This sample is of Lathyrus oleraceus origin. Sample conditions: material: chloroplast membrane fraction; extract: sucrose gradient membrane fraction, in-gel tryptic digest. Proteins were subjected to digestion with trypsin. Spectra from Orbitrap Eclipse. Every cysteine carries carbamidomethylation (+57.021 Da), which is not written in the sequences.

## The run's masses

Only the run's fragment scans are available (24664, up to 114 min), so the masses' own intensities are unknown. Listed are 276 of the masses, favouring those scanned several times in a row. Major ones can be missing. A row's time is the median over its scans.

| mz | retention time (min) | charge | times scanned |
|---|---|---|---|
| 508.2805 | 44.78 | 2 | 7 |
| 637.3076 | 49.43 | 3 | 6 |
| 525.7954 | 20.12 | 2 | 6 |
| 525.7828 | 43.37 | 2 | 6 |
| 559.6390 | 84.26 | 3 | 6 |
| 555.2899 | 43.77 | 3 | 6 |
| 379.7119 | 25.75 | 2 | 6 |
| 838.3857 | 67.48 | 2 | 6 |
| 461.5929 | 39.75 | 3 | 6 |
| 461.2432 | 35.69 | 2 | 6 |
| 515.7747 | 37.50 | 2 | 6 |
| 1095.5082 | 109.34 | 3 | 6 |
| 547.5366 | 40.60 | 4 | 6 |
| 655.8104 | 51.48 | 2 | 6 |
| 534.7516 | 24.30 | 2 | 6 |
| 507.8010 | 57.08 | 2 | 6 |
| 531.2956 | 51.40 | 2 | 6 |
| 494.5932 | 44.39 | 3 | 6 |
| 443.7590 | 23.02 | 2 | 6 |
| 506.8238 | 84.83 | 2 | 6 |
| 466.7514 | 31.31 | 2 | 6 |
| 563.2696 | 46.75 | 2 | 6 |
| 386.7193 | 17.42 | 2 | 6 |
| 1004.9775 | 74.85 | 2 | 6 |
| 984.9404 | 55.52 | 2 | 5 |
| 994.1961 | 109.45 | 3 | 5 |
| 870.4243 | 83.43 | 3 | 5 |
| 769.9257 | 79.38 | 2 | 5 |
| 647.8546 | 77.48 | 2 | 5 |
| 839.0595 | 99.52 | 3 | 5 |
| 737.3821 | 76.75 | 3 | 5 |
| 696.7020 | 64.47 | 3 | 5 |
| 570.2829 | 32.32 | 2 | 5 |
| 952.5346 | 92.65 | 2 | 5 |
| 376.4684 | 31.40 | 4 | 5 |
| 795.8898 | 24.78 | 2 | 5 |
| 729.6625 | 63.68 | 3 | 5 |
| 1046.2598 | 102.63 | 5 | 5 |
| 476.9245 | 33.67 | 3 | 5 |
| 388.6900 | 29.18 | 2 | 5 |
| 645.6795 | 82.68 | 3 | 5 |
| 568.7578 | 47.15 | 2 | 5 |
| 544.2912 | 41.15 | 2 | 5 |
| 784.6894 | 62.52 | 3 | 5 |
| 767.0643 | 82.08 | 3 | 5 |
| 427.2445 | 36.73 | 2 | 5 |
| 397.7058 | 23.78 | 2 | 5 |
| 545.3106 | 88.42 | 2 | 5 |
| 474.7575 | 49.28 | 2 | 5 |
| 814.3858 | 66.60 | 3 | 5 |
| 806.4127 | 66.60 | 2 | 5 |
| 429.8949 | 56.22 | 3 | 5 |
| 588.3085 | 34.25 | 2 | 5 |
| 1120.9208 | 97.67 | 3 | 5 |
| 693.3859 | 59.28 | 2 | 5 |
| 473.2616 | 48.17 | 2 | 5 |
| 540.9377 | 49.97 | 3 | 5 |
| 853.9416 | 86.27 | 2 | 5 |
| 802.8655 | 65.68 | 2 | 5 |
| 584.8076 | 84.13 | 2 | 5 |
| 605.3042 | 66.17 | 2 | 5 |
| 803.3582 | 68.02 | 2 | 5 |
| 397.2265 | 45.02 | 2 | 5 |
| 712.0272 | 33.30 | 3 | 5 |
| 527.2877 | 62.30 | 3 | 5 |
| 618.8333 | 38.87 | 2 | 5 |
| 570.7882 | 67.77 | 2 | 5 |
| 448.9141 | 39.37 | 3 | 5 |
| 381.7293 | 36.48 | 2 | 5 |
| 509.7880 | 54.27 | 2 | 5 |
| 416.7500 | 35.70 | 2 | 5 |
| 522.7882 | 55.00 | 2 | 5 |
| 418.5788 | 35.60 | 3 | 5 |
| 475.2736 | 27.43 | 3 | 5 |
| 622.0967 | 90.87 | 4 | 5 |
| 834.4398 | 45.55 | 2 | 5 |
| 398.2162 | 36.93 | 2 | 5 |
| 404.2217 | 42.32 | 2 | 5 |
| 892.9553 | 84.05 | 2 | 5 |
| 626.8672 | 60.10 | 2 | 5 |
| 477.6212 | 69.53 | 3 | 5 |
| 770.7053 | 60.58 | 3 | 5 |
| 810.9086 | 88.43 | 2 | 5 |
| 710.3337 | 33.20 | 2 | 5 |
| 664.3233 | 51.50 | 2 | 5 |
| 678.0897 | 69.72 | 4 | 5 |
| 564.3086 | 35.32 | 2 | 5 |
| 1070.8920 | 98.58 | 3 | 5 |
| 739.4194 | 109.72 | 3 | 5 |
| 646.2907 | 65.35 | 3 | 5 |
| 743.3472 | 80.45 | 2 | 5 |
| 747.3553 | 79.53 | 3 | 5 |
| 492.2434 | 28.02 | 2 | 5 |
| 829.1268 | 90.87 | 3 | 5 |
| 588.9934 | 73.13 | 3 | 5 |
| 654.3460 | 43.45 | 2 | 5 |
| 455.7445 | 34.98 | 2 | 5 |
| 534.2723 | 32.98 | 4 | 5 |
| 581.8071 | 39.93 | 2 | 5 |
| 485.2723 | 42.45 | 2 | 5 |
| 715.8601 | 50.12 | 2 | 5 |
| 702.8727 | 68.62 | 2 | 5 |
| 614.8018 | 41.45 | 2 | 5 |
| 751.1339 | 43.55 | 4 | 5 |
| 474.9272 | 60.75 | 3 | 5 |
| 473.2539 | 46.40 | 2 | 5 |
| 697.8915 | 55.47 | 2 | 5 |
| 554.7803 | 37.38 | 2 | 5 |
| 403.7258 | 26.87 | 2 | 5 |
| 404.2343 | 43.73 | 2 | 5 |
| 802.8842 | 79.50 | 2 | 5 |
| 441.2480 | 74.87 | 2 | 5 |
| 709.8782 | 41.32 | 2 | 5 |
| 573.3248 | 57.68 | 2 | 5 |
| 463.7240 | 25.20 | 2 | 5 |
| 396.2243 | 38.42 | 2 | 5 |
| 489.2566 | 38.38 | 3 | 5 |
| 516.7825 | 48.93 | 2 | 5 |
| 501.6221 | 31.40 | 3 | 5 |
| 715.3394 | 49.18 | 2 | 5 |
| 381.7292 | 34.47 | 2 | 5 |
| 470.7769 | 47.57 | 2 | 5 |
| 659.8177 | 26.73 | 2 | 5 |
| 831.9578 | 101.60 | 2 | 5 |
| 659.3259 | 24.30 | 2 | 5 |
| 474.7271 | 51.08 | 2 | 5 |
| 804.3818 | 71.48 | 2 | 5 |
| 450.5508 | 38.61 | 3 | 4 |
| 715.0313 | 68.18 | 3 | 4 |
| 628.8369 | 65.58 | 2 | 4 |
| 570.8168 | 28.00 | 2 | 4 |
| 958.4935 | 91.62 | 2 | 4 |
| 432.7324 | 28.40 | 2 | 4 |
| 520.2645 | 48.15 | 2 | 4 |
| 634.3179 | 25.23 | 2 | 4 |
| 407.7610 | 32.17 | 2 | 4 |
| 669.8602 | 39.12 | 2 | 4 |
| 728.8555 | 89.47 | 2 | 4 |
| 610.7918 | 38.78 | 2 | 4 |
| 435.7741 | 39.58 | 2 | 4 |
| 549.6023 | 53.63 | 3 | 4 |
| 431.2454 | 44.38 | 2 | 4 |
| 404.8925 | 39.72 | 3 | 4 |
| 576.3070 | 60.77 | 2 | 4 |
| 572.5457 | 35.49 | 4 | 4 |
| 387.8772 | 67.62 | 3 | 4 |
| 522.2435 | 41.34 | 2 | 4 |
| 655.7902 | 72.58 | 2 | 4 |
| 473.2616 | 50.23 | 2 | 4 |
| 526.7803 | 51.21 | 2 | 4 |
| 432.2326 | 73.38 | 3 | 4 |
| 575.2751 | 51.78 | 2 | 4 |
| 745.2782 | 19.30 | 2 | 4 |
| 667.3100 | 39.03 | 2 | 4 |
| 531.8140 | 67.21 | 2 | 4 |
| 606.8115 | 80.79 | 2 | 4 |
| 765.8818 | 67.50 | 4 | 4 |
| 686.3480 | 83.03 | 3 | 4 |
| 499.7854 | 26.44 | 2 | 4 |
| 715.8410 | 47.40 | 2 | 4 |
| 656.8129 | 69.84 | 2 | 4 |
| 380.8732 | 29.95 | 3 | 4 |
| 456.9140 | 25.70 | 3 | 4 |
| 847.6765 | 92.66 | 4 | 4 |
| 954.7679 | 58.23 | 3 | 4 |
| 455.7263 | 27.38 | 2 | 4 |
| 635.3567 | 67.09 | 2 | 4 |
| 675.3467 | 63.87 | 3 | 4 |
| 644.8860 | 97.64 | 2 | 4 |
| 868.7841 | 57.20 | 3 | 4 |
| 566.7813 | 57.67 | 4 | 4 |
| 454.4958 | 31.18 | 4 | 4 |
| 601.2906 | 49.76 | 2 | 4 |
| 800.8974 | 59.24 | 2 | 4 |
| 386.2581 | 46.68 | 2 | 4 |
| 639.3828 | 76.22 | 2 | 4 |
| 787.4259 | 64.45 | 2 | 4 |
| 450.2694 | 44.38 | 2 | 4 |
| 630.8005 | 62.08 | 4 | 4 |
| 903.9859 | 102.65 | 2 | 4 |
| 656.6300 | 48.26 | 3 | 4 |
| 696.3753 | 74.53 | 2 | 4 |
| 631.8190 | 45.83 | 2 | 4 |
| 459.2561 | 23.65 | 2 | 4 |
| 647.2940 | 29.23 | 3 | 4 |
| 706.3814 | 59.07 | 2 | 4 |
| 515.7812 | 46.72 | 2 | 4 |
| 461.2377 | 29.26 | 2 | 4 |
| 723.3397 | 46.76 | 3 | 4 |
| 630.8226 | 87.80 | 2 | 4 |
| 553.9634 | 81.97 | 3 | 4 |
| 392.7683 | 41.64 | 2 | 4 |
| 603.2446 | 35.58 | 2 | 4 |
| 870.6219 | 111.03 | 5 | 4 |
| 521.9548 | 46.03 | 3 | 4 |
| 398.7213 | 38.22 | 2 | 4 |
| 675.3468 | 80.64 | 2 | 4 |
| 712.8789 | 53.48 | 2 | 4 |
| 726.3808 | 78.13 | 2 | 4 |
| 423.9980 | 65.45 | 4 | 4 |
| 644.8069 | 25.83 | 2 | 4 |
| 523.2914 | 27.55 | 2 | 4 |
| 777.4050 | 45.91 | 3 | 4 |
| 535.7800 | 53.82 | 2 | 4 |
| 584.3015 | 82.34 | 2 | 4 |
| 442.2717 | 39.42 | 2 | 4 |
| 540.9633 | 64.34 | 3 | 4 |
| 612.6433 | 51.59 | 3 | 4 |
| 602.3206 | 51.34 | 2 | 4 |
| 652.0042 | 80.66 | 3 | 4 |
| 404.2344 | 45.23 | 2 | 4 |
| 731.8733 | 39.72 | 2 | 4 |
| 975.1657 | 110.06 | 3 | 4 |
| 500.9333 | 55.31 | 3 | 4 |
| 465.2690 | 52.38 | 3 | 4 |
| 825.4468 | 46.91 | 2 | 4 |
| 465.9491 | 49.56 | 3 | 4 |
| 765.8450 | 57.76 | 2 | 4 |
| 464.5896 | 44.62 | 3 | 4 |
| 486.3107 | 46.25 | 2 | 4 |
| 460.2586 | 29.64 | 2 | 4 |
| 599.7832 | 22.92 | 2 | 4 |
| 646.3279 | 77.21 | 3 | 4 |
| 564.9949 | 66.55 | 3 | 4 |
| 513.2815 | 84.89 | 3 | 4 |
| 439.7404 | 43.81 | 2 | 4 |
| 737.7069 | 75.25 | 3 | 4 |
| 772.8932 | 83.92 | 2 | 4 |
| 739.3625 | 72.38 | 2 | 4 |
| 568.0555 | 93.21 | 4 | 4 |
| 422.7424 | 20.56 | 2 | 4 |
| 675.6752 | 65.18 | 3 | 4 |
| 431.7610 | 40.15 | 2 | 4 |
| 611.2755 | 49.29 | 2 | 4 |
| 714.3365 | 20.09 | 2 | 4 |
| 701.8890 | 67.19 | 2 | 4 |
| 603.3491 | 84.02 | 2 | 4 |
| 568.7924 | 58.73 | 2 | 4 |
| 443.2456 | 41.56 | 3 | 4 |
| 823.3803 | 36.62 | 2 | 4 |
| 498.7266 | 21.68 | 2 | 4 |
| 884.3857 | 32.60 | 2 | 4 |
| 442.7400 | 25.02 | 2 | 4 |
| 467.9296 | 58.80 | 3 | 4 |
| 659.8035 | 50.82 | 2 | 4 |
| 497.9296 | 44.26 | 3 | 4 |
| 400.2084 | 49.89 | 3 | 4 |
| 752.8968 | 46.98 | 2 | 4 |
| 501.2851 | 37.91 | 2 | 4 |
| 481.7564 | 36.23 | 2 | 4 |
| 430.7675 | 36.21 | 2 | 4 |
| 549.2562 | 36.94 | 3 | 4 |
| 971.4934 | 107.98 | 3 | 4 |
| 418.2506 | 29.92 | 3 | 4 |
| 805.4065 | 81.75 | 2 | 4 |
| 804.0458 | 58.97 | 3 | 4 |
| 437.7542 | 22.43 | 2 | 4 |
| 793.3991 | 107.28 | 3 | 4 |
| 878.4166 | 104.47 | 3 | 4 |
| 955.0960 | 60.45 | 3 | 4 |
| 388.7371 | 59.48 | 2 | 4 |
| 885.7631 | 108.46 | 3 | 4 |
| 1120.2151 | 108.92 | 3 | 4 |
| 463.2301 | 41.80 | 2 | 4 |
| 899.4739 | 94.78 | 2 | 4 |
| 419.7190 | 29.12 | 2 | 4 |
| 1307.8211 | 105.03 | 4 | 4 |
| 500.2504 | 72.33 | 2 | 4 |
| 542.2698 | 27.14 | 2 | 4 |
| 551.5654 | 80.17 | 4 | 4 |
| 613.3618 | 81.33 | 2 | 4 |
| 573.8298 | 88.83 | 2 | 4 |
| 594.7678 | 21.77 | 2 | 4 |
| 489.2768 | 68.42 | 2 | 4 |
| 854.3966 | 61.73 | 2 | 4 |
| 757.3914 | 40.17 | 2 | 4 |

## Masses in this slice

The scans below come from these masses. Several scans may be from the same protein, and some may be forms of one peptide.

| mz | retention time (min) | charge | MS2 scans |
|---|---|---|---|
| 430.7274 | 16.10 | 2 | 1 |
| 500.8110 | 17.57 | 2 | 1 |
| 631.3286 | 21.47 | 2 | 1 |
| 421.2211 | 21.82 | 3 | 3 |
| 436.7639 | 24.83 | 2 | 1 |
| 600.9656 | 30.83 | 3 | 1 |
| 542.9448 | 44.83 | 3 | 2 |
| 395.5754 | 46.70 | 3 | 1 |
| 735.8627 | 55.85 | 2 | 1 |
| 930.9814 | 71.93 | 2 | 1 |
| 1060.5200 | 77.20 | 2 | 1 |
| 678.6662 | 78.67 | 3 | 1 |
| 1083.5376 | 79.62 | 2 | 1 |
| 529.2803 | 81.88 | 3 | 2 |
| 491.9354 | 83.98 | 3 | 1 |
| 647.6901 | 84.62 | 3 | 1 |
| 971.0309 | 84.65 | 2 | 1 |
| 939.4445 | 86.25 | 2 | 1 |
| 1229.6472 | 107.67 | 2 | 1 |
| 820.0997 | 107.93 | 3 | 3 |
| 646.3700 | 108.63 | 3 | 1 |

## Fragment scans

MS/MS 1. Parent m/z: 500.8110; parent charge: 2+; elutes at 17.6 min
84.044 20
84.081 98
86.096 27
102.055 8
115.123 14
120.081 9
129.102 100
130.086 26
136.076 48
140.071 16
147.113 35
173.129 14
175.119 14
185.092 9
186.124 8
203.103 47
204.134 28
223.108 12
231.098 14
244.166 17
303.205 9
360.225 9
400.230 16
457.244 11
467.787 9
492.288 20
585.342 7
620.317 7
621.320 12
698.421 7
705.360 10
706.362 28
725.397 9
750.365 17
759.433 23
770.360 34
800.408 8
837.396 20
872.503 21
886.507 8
Sequences that fit:
1. KLNTQLVGK (0.99)
Peaks accounted for: Q-NH3 immonium 84.044, K-NH3 immonium 84.081, L/I immonium 86.096, y1-H2O 129.102, y1-NH3 130.086, y1 147.113, y2-H2O 186.124, y2 204.134, y3 303.205, b5 585.342, b6 698.421, y7 759.433

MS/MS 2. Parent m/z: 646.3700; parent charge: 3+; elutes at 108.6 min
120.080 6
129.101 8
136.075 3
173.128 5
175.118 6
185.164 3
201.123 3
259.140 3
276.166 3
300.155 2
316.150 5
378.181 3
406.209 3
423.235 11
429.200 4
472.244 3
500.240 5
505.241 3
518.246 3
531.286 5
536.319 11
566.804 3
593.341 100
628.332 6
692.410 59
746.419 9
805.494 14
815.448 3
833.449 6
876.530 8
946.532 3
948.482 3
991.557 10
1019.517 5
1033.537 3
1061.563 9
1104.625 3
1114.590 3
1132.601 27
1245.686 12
Sequences that fit:
1. IKGYQGVSLDALVGIFTR (0.98)
Peaks accounted for: F immonium 120.080, Y immonium 136.075, internal SL-CO 173.128, y1 175.118, internal SL 201.123, y2-NH3 259.140, y2 276.166, internal LDA 300.155, internal SLD 316.150, y3-NH3 406.209, y3 423.235, b10(2+) 531.286, y4 536.319, b11(2+) 566.804, y5 593.341, y6 692.410, b7 746.419, y7 805.494, b8-H2O 815.448, b8 833.449, y8 876.530, b9 946.532, y9 991.557, b10 1061.563, b11-H2O 1114.590, b11 1132.601, b12 1245.686

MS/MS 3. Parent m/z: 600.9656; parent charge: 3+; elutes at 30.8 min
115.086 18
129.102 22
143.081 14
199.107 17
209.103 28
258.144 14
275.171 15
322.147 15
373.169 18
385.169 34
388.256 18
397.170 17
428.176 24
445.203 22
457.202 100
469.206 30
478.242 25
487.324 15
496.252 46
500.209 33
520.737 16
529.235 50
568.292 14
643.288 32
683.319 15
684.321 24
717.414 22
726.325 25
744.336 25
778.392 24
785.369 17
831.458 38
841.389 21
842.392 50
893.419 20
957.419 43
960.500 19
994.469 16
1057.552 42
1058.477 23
Sequences that fit:
1. AHSSIM(ox)TPENTEVIQK (0.99)
Peaks accounted for: y1-H2O 129.102, b2 209.103, y2-NH3 258.144, y2 275.171, b6(2+) 322.147, y3 388.256, b5-H2O 478.242, y4 487.324, b5 496.252, b6 643.288, y6 717.414, b7-H2O 726.325, b7 744.336, y7 831.458, b8 841.389, y8 960.500, y9 1057.552

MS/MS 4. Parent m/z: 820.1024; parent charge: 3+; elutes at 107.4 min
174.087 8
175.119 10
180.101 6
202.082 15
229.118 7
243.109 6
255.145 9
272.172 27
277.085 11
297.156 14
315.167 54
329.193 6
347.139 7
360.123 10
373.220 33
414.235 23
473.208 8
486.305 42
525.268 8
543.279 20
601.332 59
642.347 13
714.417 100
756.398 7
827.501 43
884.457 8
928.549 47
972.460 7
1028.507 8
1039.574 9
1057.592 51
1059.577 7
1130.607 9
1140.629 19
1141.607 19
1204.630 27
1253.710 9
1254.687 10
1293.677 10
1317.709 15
Sequences that fit:
1. NSLVEVNQSGLLM(ox)ETIIDITPR (0.99)
Peaks accounted for: a2 174.087, y1 175.119, b2 202.082, internal VE 229.118, internal NQ 243.109, y2-NH3 255.145, y2 272.172, internal M(ox)E 277.085, b3-H2O 297.156, b3 315.167, y3 373.220, b4 414.235, y4 486.305, b5-H2O 525.268, b5 543.279, y5 601.332, b6 642.347, y6 714.417, b7 756.398, y7 827.501, b8 884.457, y8 928.549, b10 1028.507, y9-H2O 1039.574, y9 1057.592, y10-CH4SO 1140.629, y10 1204.630, y11-CH4SO 1253.710, y11 1317.709

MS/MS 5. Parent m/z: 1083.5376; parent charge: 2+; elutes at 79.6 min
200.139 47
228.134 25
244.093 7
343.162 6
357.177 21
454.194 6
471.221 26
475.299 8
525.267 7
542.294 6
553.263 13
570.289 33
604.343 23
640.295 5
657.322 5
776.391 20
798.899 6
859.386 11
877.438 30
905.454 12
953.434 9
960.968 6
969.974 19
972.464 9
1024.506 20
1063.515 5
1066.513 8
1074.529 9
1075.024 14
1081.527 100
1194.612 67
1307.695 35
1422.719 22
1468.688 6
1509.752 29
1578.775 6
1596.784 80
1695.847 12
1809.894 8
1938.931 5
Sequences that fit:
1. NIENVSSDILGFTGDEATRK (0.99)
Peaks accounted for: a2 200.139, b2 228.134, internal EN 244.093, internal ENV 343.162, b3 357.177, b4-NH3 454.194, b4 471.221, y4 475.299, a5 542.294, b5-NH3 553.263, b5 570.289, y5 604.343, b6-NH3 640.295, b6 657.322, y7 776.391, y15(2+) 798.899, b8 859.386, y8 877.438, y17(2+) 905.454, y18-H2O(2+) 960.968, y18(2+) 969.974, b9 972.464, y9 1024.506, y10-H2O 1063.515, prec-H2O(2+) 1074.529, prec-NH3(2+) 1075.024, y10 1081.527, y11 1194.612, y12 1307.695, y13 1422.719, y14 1509.752, y15-H2O 1578.775, y15 1596.784, y16 1695.847, y17 1809.894, y18 1938.931

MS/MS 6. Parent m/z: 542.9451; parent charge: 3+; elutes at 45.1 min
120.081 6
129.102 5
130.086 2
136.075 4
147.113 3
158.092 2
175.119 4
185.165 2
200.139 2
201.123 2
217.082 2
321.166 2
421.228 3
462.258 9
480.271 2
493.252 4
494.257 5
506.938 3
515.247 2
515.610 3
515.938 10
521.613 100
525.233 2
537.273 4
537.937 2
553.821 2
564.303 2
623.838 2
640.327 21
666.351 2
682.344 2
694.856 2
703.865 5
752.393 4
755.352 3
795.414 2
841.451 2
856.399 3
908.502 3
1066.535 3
Sequences that fit:
1. RTM(ox)RPLTDFGFGGR (0.90)
Peaks accounted for: F immonium 120.081, y1-NH3 158.092, y1 175.119, b5-NH3(2+) 321.166, y5 493.252, b8(2+) 494.257, prec-CH4SO(3+) 521.613, prec-NH3(3+) 537.273, y6 640.327, y7 755.352, y8 856.399, y10 1066.535

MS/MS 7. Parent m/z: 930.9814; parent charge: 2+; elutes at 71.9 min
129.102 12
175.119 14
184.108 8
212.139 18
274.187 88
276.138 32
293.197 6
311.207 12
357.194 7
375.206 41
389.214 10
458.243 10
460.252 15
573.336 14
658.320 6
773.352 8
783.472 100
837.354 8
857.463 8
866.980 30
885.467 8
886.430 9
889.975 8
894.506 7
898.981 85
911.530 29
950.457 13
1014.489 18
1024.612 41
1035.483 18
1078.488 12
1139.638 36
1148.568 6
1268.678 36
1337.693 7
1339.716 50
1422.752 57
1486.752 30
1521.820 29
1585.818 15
Sequences that fit:
1. M(ox)KVM(ox)AEDLQPLLADVR (0.99)
Peaks accounted for: y1 175.119, b2-CH4SO 212.139, y2 274.187, b2 276.138, b3-CH4SO 311.207, b3-H2O 357.194, b3 375.206, y3 389.214, b4-CH4SO 458.243, y4 460.252, y5 573.336, b6-CH4SO 658.320, b7-CH4SO 773.352, y7 783.472, b7 837.354, y15(2+) 857.463, b8-CH4SO 886.430, y8-NH3 894.506, prec-CH4SO(2+) 898.981, y8 911.530, b9-CH4SO 1014.489, y9 1024.612, b9 1078.488, y10 1139.638, y11 1268.678, y12 1339.716, y13-CH4SO 1422.752, y13 1486.752, y14-CH4SO 1521.820, y14 1585.818

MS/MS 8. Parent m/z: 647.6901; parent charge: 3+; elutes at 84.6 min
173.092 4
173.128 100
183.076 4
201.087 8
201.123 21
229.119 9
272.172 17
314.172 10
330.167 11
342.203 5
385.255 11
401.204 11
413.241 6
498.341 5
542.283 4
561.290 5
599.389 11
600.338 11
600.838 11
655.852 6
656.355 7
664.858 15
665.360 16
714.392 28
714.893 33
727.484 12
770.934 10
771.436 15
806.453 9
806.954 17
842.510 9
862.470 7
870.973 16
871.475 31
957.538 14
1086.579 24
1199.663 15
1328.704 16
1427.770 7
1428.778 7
Sequences that fit:
1. SIEAIVEIEDDKTIIPR (0.99)
Peaks accounted for: internal EA-CO 173.092, a2 173.128, internal EA-H2O 183.076, internal EA 201.087, b2 201.123, internal VE 229.119, y2 272.172, internal IEA 314.172, b3 330.167, internal IVE 342.203, y3 385.255, b4 401.204, internal EAIV 413.241, y4 498.341, y5 599.389, y10(2+) 600.338, y10(2+) isotope 600.838, y11-H2O(2+) 655.852, y11-H2O(2+) isotope 656.355, y11(2+) 664.858, y11(2+) isotope 665.360, y12(2+) 714.392, y12(2+) isotope 714.893, y6 727.484, y13(2+) 770.934, y13(2+) isotope 771.436, y14(2+) 806.453, y14(2+) isotope 806.954, y7 842.510, y15(2+) 870.973, y15(2+) isotope 871.475, y8 957.538, y9 1086.579, y10 1199.663, y11 1328.704, y12 1427.770, y12 isotope 1428.778

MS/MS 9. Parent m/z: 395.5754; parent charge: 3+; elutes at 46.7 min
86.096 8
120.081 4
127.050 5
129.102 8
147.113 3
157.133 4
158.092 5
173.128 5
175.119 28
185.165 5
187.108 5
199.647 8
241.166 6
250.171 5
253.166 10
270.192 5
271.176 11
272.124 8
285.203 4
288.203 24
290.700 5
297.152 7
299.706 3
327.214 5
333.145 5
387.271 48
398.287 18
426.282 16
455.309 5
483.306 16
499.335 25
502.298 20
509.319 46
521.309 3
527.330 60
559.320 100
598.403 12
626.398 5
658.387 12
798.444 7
Sequences that fit:
1. IRGVTVGDVIR (0.99)
Peaks accounted for: L/I immonium 86.096, y1-NH3 158.092, y1 175.119, b2-NH3 253.166, b2 270.192, y2-NH3 271.176, internal VGD 272.124, y2 288.203, b3 327.214, y3 387.271, a4 398.287, b4 426.282, a5 499.335, y4 502.298, b5-H2O 509.319, b5 527.330, y5 559.320, a6 598.403, b6 626.398, y6 658.387, b8 798.444

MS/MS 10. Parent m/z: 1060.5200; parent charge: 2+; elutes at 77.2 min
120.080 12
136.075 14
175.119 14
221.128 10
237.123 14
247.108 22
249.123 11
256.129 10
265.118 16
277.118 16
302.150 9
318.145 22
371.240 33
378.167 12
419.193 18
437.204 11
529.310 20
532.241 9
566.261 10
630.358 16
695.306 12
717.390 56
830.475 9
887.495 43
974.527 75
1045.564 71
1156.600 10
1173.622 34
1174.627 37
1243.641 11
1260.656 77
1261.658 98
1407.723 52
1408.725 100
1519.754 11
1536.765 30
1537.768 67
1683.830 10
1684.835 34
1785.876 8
Sequences that fit:
1. YTATFEFSQASGISTGTPVR (0.99)
Peaks accounted for: F immonium 120.080, Y immonium 136.075, y1 175.119, internal TF-CO 221.128, a2 237.123, b2-H2O 247.108, internal TF 249.123, internal GTP 256.129, b2 265.118, internal FE 277.118, b3-H2O 318.145, y3 371.240, internal TFE 378.167, b4-H2O 419.193, b4 437.204, y5 529.310, b5-H2O 566.261, y6 630.358, b6-H2O 695.306, y7 717.390, y8 830.475, y9 887.495, y10 974.527, y11 1045.564, y12-NH3 1156.600, y12 1173.622, y12 isotope 1174.627, y13 1260.656, y13 isotope 1261.658, y14 1407.723, y15 1536.765, y16 1683.830

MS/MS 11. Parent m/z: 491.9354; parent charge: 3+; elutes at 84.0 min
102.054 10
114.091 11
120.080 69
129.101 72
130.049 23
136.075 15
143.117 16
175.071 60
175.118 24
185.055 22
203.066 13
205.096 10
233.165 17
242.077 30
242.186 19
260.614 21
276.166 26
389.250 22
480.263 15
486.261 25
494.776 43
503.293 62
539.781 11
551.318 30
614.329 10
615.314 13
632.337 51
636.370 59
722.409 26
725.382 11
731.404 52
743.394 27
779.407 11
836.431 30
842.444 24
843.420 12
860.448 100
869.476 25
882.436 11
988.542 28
Sequences that fit:
1. DSGLLKEVENLTR (0.99)
Peaks accounted for: E immonium 102.054, a2 175.071, y1 175.118, b2-H2O 185.055, b2 203.066, b3-H2O 242.077, internal LK 242.186, y2 276.166, y3 389.250, b5 486.261, y8(2+) 494.776, y4 503.293, y9(2+) 551.318, y5-H2O 614.329, y5-NH3 615.314, y5 632.337, y11(2+) 636.370, b7-H2O 725.382, y6 731.404, b7 743.394, y7-H2O 842.444, y7-NH3 843.420, y7 860.448, y8 988.542

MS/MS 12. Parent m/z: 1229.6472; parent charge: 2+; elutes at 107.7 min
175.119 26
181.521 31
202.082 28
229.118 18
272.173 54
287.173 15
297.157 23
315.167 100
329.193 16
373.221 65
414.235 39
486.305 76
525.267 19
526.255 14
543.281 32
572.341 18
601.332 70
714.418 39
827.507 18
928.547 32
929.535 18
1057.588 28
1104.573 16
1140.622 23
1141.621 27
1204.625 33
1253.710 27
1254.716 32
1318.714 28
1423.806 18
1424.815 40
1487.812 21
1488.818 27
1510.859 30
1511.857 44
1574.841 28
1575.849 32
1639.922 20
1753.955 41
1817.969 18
The same neutral mass as scan 4, in a different charge state and at about the same time. Recurring here: scan 4's y3, y4, y5, y6, y7, y8, y9 and y10.
Sequences that fit:
1. NSLVEVNQSGLLM(ox)ETIIDITPR (0.99)
Peaks accounted for: y1 175.119, b2 202.082, internal VE 229.118, y2 272.173, a3 287.173, b3-H2O 297.157, b3 315.167, y3 373.221, b4 414.235, y4 486.305, b5-H2O 525.267, b5-NH3 526.255, b5 543.281, y5 601.332, y6 714.418, y7 827.507, y8 928.547, y9 1057.588, y10-CH4SO 1140.622, y10-CH4SO isotope 1141.621, y10 1204.625, y11-CH4SO 1253.710, y11-CH4SO isotope 1254.716, y13 1487.812, y13 isotope 1488.818, y14-CH4SO 1510.859, y14-CH4SO isotope 1511.857, y14 1574.841, y14 isotope 1575.849

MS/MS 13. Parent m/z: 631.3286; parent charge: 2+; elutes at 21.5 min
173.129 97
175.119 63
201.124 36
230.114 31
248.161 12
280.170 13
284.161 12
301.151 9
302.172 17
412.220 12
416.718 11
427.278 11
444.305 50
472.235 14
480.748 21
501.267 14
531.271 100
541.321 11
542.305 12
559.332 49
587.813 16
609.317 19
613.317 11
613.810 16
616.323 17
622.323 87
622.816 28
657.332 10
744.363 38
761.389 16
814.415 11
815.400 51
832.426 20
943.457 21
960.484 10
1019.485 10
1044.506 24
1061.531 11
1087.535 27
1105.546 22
Sequences that fit:
1. SLTQASDDLRR (0.99)
Peaks accounted for: a2 173.129, y1 175.119, b2 201.124, internal TQ 230.114, b3-H2O 284.161, internal TQA 301.151, b3 302.172, b4-H2O 412.220, y7(2+) 416.718, y3-NH3 427.278, y3 444.305, y8-NH3(2+) 472.235, y8(2+) 480.748, b5 501.267, y9(2+) 531.271, y4-H2O 541.321, y4-NH3 542.305, y4 559.332, y10(2+) 587.813, prec-H2O(2+) 622.323, prec-NH3(2+) 622.816, y5-NH3 657.332, y6-NH3 744.363, y6 761.389, y7-H2O 814.415, y7-NH3 815.400, y7 832.426, y8-NH3 943.457, y8 960.484, y9-NH3 1044.506, y9 1061.531, b10 1087.535

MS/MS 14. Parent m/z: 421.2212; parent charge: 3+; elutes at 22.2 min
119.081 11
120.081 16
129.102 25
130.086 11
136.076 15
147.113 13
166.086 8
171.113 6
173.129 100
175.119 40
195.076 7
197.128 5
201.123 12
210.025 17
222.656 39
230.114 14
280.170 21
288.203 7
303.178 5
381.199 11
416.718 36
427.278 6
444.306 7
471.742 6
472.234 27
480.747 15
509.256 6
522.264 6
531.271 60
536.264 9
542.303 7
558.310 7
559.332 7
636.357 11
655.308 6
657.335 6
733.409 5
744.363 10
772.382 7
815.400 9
Same neutral mass as scan 13, at another charge. Shared peaks include that scan's b2, y1, y3, y4, y7(2+), y8(2+) and y9(2+).
Sequences that fit:
1. SLTQASDDLRR (0.99)
Peaks accounted for: a2 173.129, y1 175.119, b2 201.123, y3(2+) 222.656, internal TQ 230.114, y4(2+) 280.170, y6(2+) 381.199, y7(2+) 416.718, y3-NH3 427.278, y3 444.306, y8-H2O(2+) 471.742, y8-NH3(2+) 472.234, y8(2+) 480.747, y9-H2O(2+) 522.264, y9(2+) 531.271, y4-NH3 542.303, y4 559.332, y5-NH3 657.335, y6-NH3 744.363, y7-NH3 815.400

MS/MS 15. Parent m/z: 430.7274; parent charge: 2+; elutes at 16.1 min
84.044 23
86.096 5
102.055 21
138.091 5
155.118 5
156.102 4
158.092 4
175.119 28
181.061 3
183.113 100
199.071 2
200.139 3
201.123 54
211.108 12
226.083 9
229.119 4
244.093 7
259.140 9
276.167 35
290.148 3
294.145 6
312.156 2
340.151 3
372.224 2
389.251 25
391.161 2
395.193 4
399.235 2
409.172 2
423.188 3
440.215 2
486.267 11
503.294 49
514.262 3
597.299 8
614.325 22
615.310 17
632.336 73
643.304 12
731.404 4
Against scan 11, the neutral mass is about 613.34 Da lighter. Shared peaks include scan 11's y1, y2, y3, y4, y5 and y6.
Sequences that fit:
1. EVENLTR (0.99)
Peaks accounted for: E-H2O immonium 84.044, L/I immonium 86.096, a1 102.055, y1-NH3 158.092, y1 175.119, a2 201.123, b2-H2O 211.108, internal EN-H2O 226.083, b2 229.119, internal EN 244.093, y2-NH3 259.140, y2 276.167, b3-H2O 340.151, y3-NH3 372.224, y3 389.251, y4-NH3 486.267, y4 503.294, y5-H2O 614.325, y5-NH3 615.310, y5 632.336, y6 731.404

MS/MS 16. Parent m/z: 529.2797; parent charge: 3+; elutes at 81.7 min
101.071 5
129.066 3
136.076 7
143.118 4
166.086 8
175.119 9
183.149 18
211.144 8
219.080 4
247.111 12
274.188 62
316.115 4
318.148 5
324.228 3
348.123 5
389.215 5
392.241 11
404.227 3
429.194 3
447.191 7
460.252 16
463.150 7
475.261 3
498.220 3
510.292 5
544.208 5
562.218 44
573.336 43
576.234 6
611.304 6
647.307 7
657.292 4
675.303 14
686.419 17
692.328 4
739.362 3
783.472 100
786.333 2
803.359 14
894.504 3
Compared with scan 7, the neutral mass is about 275.13 Da lighter. Recurring here: that scan's y1, y2, y3, y4, y5 and y7. Shifted by that mass: that scan's b7 to 562.218 (b5 here), b9 to 803.359 (b7 here).
Sequences that fit:
1. VM(ox)AEDLQPLLADVR (0.99)
Peaks accounted for: Q immonium 101.071, y1 175.119, internal PL-CO 183.149, internal PL 211.144, internal M(ox)A 219.080, b2 247.111, y2 274.188, internal AED 316.115, b3 318.148, internal PLL 324.228, internal M(ox)AE 348.123, y3 389.215, y7(2+) 392.241, b4 447.191, y4 460.252, internal M(ox)AED 463.150, b5-CH4SO 498.220, internal PLLAD 510.292, b5-H2O 544.208, b5 562.218, y5 573.336, b6-CH4SO 611.304, a6 647.307, b6-H2O 657.292, b6 675.303, y6 686.419, b7-CH4SO 739.362, y7 783.472, b7-NH3 786.333, b7 803.359, y8-NH3 894.504

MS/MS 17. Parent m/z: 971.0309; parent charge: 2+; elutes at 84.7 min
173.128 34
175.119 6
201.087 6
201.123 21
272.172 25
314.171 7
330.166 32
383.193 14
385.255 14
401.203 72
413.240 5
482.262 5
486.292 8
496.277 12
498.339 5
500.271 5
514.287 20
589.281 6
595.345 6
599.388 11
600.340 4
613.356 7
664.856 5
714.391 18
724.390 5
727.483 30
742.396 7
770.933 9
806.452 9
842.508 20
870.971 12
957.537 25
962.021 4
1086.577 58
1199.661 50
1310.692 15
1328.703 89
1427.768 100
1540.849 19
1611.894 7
Same neutral mass as scan 8, in a different charge state and at about the same time. Recurring here: scan 8's y10(2+), y11, y11(2+), y12, y12(2+), y13(2+), y14(2+) and y15(2+).
Sequences that fit:
1. SIEAIVEIEDDKTIIPR (0.99)
Peaks accounted for: a2 173.128, y1 175.119, internal EA 201.087, b2 201.123, y2 272.172, internal IEA 314.171, b3 330.166, b4-H2O 383.193, y3 385.255, b4 401.203, internal EAIV 413.240, a5 486.292, b5-H2O 496.277, y4 498.339, b5 514.287, b6-H2O 595.345, y5 599.388, y10(2+) 600.340, b6 613.356, y11(2+) 664.856, y12(2+) 714.391, b7-H2O 724.390, y6 727.483, b7 742.396, y13(2+) 770.933, y14(2+) 806.452, y7 842.508, y15(2+) 870.971, y8 957.537, prec-H2O(2+) 962.021, y9 1086.577, y10 1199.661, y11-H2O 1310.692, y11 1328.703, y12 1427.768, y13 1540.849, y14 1611.894

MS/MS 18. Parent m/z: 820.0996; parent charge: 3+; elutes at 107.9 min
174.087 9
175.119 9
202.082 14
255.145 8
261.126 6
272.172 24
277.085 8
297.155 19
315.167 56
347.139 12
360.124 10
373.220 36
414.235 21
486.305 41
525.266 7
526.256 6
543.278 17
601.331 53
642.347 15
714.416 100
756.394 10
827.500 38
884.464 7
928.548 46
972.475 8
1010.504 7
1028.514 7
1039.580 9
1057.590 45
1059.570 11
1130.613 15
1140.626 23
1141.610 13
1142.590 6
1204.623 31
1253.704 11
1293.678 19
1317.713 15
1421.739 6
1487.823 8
The same neutral mass as scan 12, at another charge and at about the same time. Shared peaks include scan 12's y4, y5, y6, y7, y8, y9, y10 and y13.
Sequences that fit:
1. NSLVEVNQSGLLM(ox)ETIIDITPR (0.99)
Peaks accounted for: a2 174.087, y1 175.119, b2 202.082, y2-NH3 255.145, internal LM(ox) 261.126, y2 272.172, internal M(ox)E 277.085, b3-H2O 297.155, b3 315.167, y3 373.220, b4 414.235, y4 486.305, b5-H2O 525.266, b5-NH3 526.256, b5 543.278, y5 601.331, b6 642.347, y6 714.416, b7 756.394, y7 827.500, y8 928.548, y9-H2O 1039.580, y9 1057.590, y10-CH4SO 1140.626, y10 1204.623, y11-CH4SO 1253.704, y11 1317.713, y13 1487.823

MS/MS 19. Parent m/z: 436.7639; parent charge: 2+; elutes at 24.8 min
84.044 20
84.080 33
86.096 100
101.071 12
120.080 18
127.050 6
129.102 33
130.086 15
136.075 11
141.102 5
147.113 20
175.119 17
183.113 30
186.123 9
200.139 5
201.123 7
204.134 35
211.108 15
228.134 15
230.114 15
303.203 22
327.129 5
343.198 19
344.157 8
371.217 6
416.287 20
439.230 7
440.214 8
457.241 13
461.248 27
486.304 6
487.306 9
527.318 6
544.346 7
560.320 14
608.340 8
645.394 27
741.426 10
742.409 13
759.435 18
Relative to scan 1, the neutral mass is about 128.09 Da lighter. The peaks in common include that scan's y1, y2, y3 and y7. Shifted by that mass: that scan's b5 to 457.241 (b4 here).
Sequences that fit:
1. LNTQLVGK (0.99)
Peaks accounted for: Q-NH3 immonium 84.044, K-NH3 immonium 84.080, L/I immonium 86.096, Q immonium 101.071, y1-H2O 129.102, y1-NH3 130.086, y1 147.113, y2-H2O 186.123, a2 200.139, y2 204.134, b2-NH3 211.108, b2 228.134, internal TQ 230.114, y3 303.203, internal TQL 343.198, internal NTQ 344.157, y7-H2O(2+) 371.217, y4 416.287, b4-H2O 439.230, b4-NH3 440.214, b4 457.241, y5-NH3 527.318, y5 544.346, y6 645.394, y7-H2O 741.426, y7-NH3 742.409, y7 759.435

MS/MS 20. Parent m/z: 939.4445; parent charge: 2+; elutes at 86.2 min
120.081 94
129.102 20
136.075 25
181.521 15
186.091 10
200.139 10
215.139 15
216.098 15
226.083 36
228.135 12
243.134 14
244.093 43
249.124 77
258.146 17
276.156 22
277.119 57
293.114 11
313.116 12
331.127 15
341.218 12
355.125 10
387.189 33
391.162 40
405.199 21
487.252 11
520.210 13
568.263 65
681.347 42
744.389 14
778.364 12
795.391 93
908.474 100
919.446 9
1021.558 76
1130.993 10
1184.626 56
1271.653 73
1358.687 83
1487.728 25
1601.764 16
Sequences that fit:
1. FENESSYLLNLYEEK (0.99)
Peaks accounted for: F immonium 120.081, y1-H2O 129.102, Y immonium 136.075, internal LN-CO 200.139, internal EN-CO 216.098, internal EN-H2O 226.083, internal LN 228.135, internal EN 244.093, a2 249.124, y2-H2O 258.146, y2 276.156, b2 277.119, internal YE 293.114, internal NES-H2O 313.116, internal NES 331.127, internal LLN 341.218, y3-H2O 387.189, b3 391.162, y3 405.199, b4 520.210, y4 568.263, y5 681.347, y6-NH3 778.364, y6 795.391, y7 908.474, y8 1021.558, y9 1184.626, y10 1271.653, y11 1358.687, y12 1487.728, y13 1601.764

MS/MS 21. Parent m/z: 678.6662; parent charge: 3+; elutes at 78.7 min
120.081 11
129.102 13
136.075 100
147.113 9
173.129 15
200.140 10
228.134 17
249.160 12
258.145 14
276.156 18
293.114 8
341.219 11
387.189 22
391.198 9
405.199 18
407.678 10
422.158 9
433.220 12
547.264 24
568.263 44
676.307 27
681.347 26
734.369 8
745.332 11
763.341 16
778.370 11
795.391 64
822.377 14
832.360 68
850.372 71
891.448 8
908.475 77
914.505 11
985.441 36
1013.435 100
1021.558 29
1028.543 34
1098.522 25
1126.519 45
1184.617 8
Compared with scan 20, this peptide measures about 156.10 Da heavier. Recurring here: that scan's y2, y3, y4, y5, y6, y7, y8 and y9. Moved by the same mass: scan 20's b2 to 433.220 (b3 here), b3 to 547.264 (b4 here), b4 to 676.307 (b5 here).
Sequences that fit:
1. RFENESSYLLNLYEEK (0.99)
Peaks accounted for: F immonium 120.081, y1-H2O 129.102, Y immonium 136.075, y1 147.113, internal LN-CO 200.140, internal LN 228.134, y2-H2O 258.145, y2 276.156, internal YE 293.114, internal LLN 341.219, y3-H2O 387.189, internal NLY 391.198, y3 405.199, internal YEE 422.158, b3 433.220, b4 547.264, y4 568.263, b5 676.307, y5 681.347, b6-H2O 745.332, b6 763.341, y6-NH3 778.370, y6 795.391, a7 822.377, b7-H2O 832.360, b7 850.372, y7-NH3 891.448, y7 908.475, a8 985.441, b8 1013.435, y8 1021.558, a9 1098.522, b9 1126.519, y9 1184.617

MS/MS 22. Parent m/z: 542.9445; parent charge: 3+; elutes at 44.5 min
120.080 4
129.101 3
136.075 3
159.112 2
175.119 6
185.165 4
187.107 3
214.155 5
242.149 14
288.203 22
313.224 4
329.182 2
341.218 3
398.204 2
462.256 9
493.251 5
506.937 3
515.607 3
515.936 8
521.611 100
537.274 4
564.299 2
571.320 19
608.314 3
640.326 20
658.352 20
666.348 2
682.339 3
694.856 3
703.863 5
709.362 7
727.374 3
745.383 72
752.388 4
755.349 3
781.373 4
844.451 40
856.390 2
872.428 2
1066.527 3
The same precursor as scan 6. Recurring here: scan 6's y1, y5, y6, y7, y8 and y10.
Sequences that fit:
1. RTM(ox)RPLTDFGFGGR (0.99)
Peaks accounted for: F immonium 120.080, y1 175.119, y5 493.251, prec-CH4SO(3+) 521.611, prec-NH3(3+) 537.274, y6 640.326, b5 658.352, y7 755.349, y8 856.390, y10 1066.527
Probable co-eluting peptide: AGIVSSPADLR (2+), giving b3 242.149, y2 288.203, b4 341.218, y5 571.320, y7 745.383, y8 844.451

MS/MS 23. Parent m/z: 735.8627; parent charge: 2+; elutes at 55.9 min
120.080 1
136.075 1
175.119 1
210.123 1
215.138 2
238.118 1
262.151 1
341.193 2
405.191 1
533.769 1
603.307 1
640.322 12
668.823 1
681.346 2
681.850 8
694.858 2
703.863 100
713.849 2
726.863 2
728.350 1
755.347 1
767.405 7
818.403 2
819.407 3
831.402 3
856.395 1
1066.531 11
Against scan 22, this peptide measures about 156.10 Da lighter. Recurring here: that scan's y1, y6, y7, y8 and y10.
Sequences that fit:
1. TM(ox)RPLTDFGFGGR (0.90)
Peaks accounted for: F immonium 120.080, y1 175.119, b3-CH4SO 341.193, b3 405.191, y10(2+) 533.769, y11-NH3(2+) 603.307, y6 640.322, prec-CH4SO(2+) 703.863, prec-H2O(2+) 726.863, y7 755.347, b7-CH4SO 767.405, b7 831.402, y8 856.395, y10 1066.531

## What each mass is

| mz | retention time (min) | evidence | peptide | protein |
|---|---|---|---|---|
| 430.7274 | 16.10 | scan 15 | EVENLTR | Protein TRIGALACTOSYLDIACYLGLYCEROL 2 (A0A9D4WXR6) |
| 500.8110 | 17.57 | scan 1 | KLNTQLVGK | CRM domain-containing protein (A0A9D4VT60) |
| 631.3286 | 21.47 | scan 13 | SLTQASDDLRR | Protein TRIGALACTOSYLDIACYLGLYCEROL 2 (A0A9D4WXR6) |
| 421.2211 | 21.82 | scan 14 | SLTQASDDLRR | Protein TRIGALACTOSYLDIACYLGLYCEROL 2 (A0A9D4WXR6) |
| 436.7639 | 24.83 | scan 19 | LNTQLVGK | CRM domain-containing protein (A0A9D4VT60) |
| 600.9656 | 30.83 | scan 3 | AHSSIM(ox)TPENTEVIQK | Protein TRIGALACTOSYLDIACYLGLYCEROL 2 (A0A9D4WXR6) |
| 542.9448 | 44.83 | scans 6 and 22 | RTM(ox)RPLTDFGFGGR | Protein TRIGALACTOSYLDIACYLGLYCEROL 2 (A0A9D4WXR6) |
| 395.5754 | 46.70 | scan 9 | IRGVTVGDVIR | Protein TRIGALACTOSYLDIACYLGLYCEROL 2 (A0A9D4WXR6) |
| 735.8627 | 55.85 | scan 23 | TM(ox)RPLTDFGFGGR | Protein TRIGALACTOSYLDIACYLGLYCEROL 2 (A0A9D4WXR6) |
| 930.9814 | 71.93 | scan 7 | M(ox)KVM(ox)AEDLQPLLADVR | Protein TRIGALACTOSYLDIACYLGLYCEROL 2 (A0A9D4WXR6) |
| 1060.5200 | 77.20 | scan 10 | YTATFEFSQASGISTGTPVR | Protein TRIGALACTOSYLDIACYLGLYCEROL 2 (A0A9D4WXR6) |
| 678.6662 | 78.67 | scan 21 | RFENESSYLLNLYEEK | mTERF protein (A0A9D4XPB4) |
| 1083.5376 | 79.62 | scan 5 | NIENVSSDILGFTGDEATRK | Protein TRIGALACTOSYLDIACYLGLYCEROL 2 (A0A9D4WXR6) |
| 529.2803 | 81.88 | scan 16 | VM(ox)AEDLQPLLADVR | Protein TRIGALACTOSYLDIACYLGLYCEROL 2 (A0A9D4WXR6) |
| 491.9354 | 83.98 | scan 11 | DSGLLKEVENLTR | Protein TRIGALACTOSYLDIACYLGLYCEROL 2 (A0A9D4WXR6) |
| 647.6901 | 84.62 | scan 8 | SIEAIVEIEDDKTIIPR | Protein TRIGALACTOSYLDIACYLGLYCEROL 2 (A0A9D4WXR6) |
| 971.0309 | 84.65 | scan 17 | SIEAIVEIEDDKTIIPR | Protein TRIGALACTOSYLDIACYLGLYCEROL 2 (A0A9D4WXR6) |
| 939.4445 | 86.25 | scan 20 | FENESSYLLNLYEEK | mTERF protein (A0A9D4XPB4) |
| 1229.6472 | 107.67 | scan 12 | NSLVEVNQSGLLM(ox)ETIIDITPR | Protein TRIGALACTOSYLDIACYLGLYCEROL 2 (A0A9D4WXR6) |
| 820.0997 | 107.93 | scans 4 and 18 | NSLVEVNQSGLLM(ox)ETIIDITPR | Protein TRIGALACTOSYLDIACYLGLYCEROL 2 (A0A9D4WXR6) |
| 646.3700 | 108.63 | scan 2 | IKGYQGVSLDALVGIFTR | Protein TRIGALACTOSYLDIACYLGLYCEROL 2 (A0A9D4WXR6) |

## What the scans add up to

- Scans 1 and 19: 2 peptides of CRM domain-containing protein (KIW84_074208, A0A9D4VT60). These scans cover residues 160-168 of its 282 residues.
- Scans 2, 3, 4, 5, 6, 7, 8, 9, 10, 11, 12, 13, 14, 15, 16, 17, 18, 22 and 23: 14 peptides of Protein TRIGALACTOSYLDIACYLGLYCEROL 2 (KIW84_055277, A0A9D4WXR6). These scans cover residues 64-77, 114-144, 151-189, 217-234, 268-323 and 334-353 of its 366 residues.
- Scans 20 and 21: 2 peptides of mTERF protein (KIW84_030751, A0A9D4XPB4). These scans cover residues 385-400 of its 413 residues.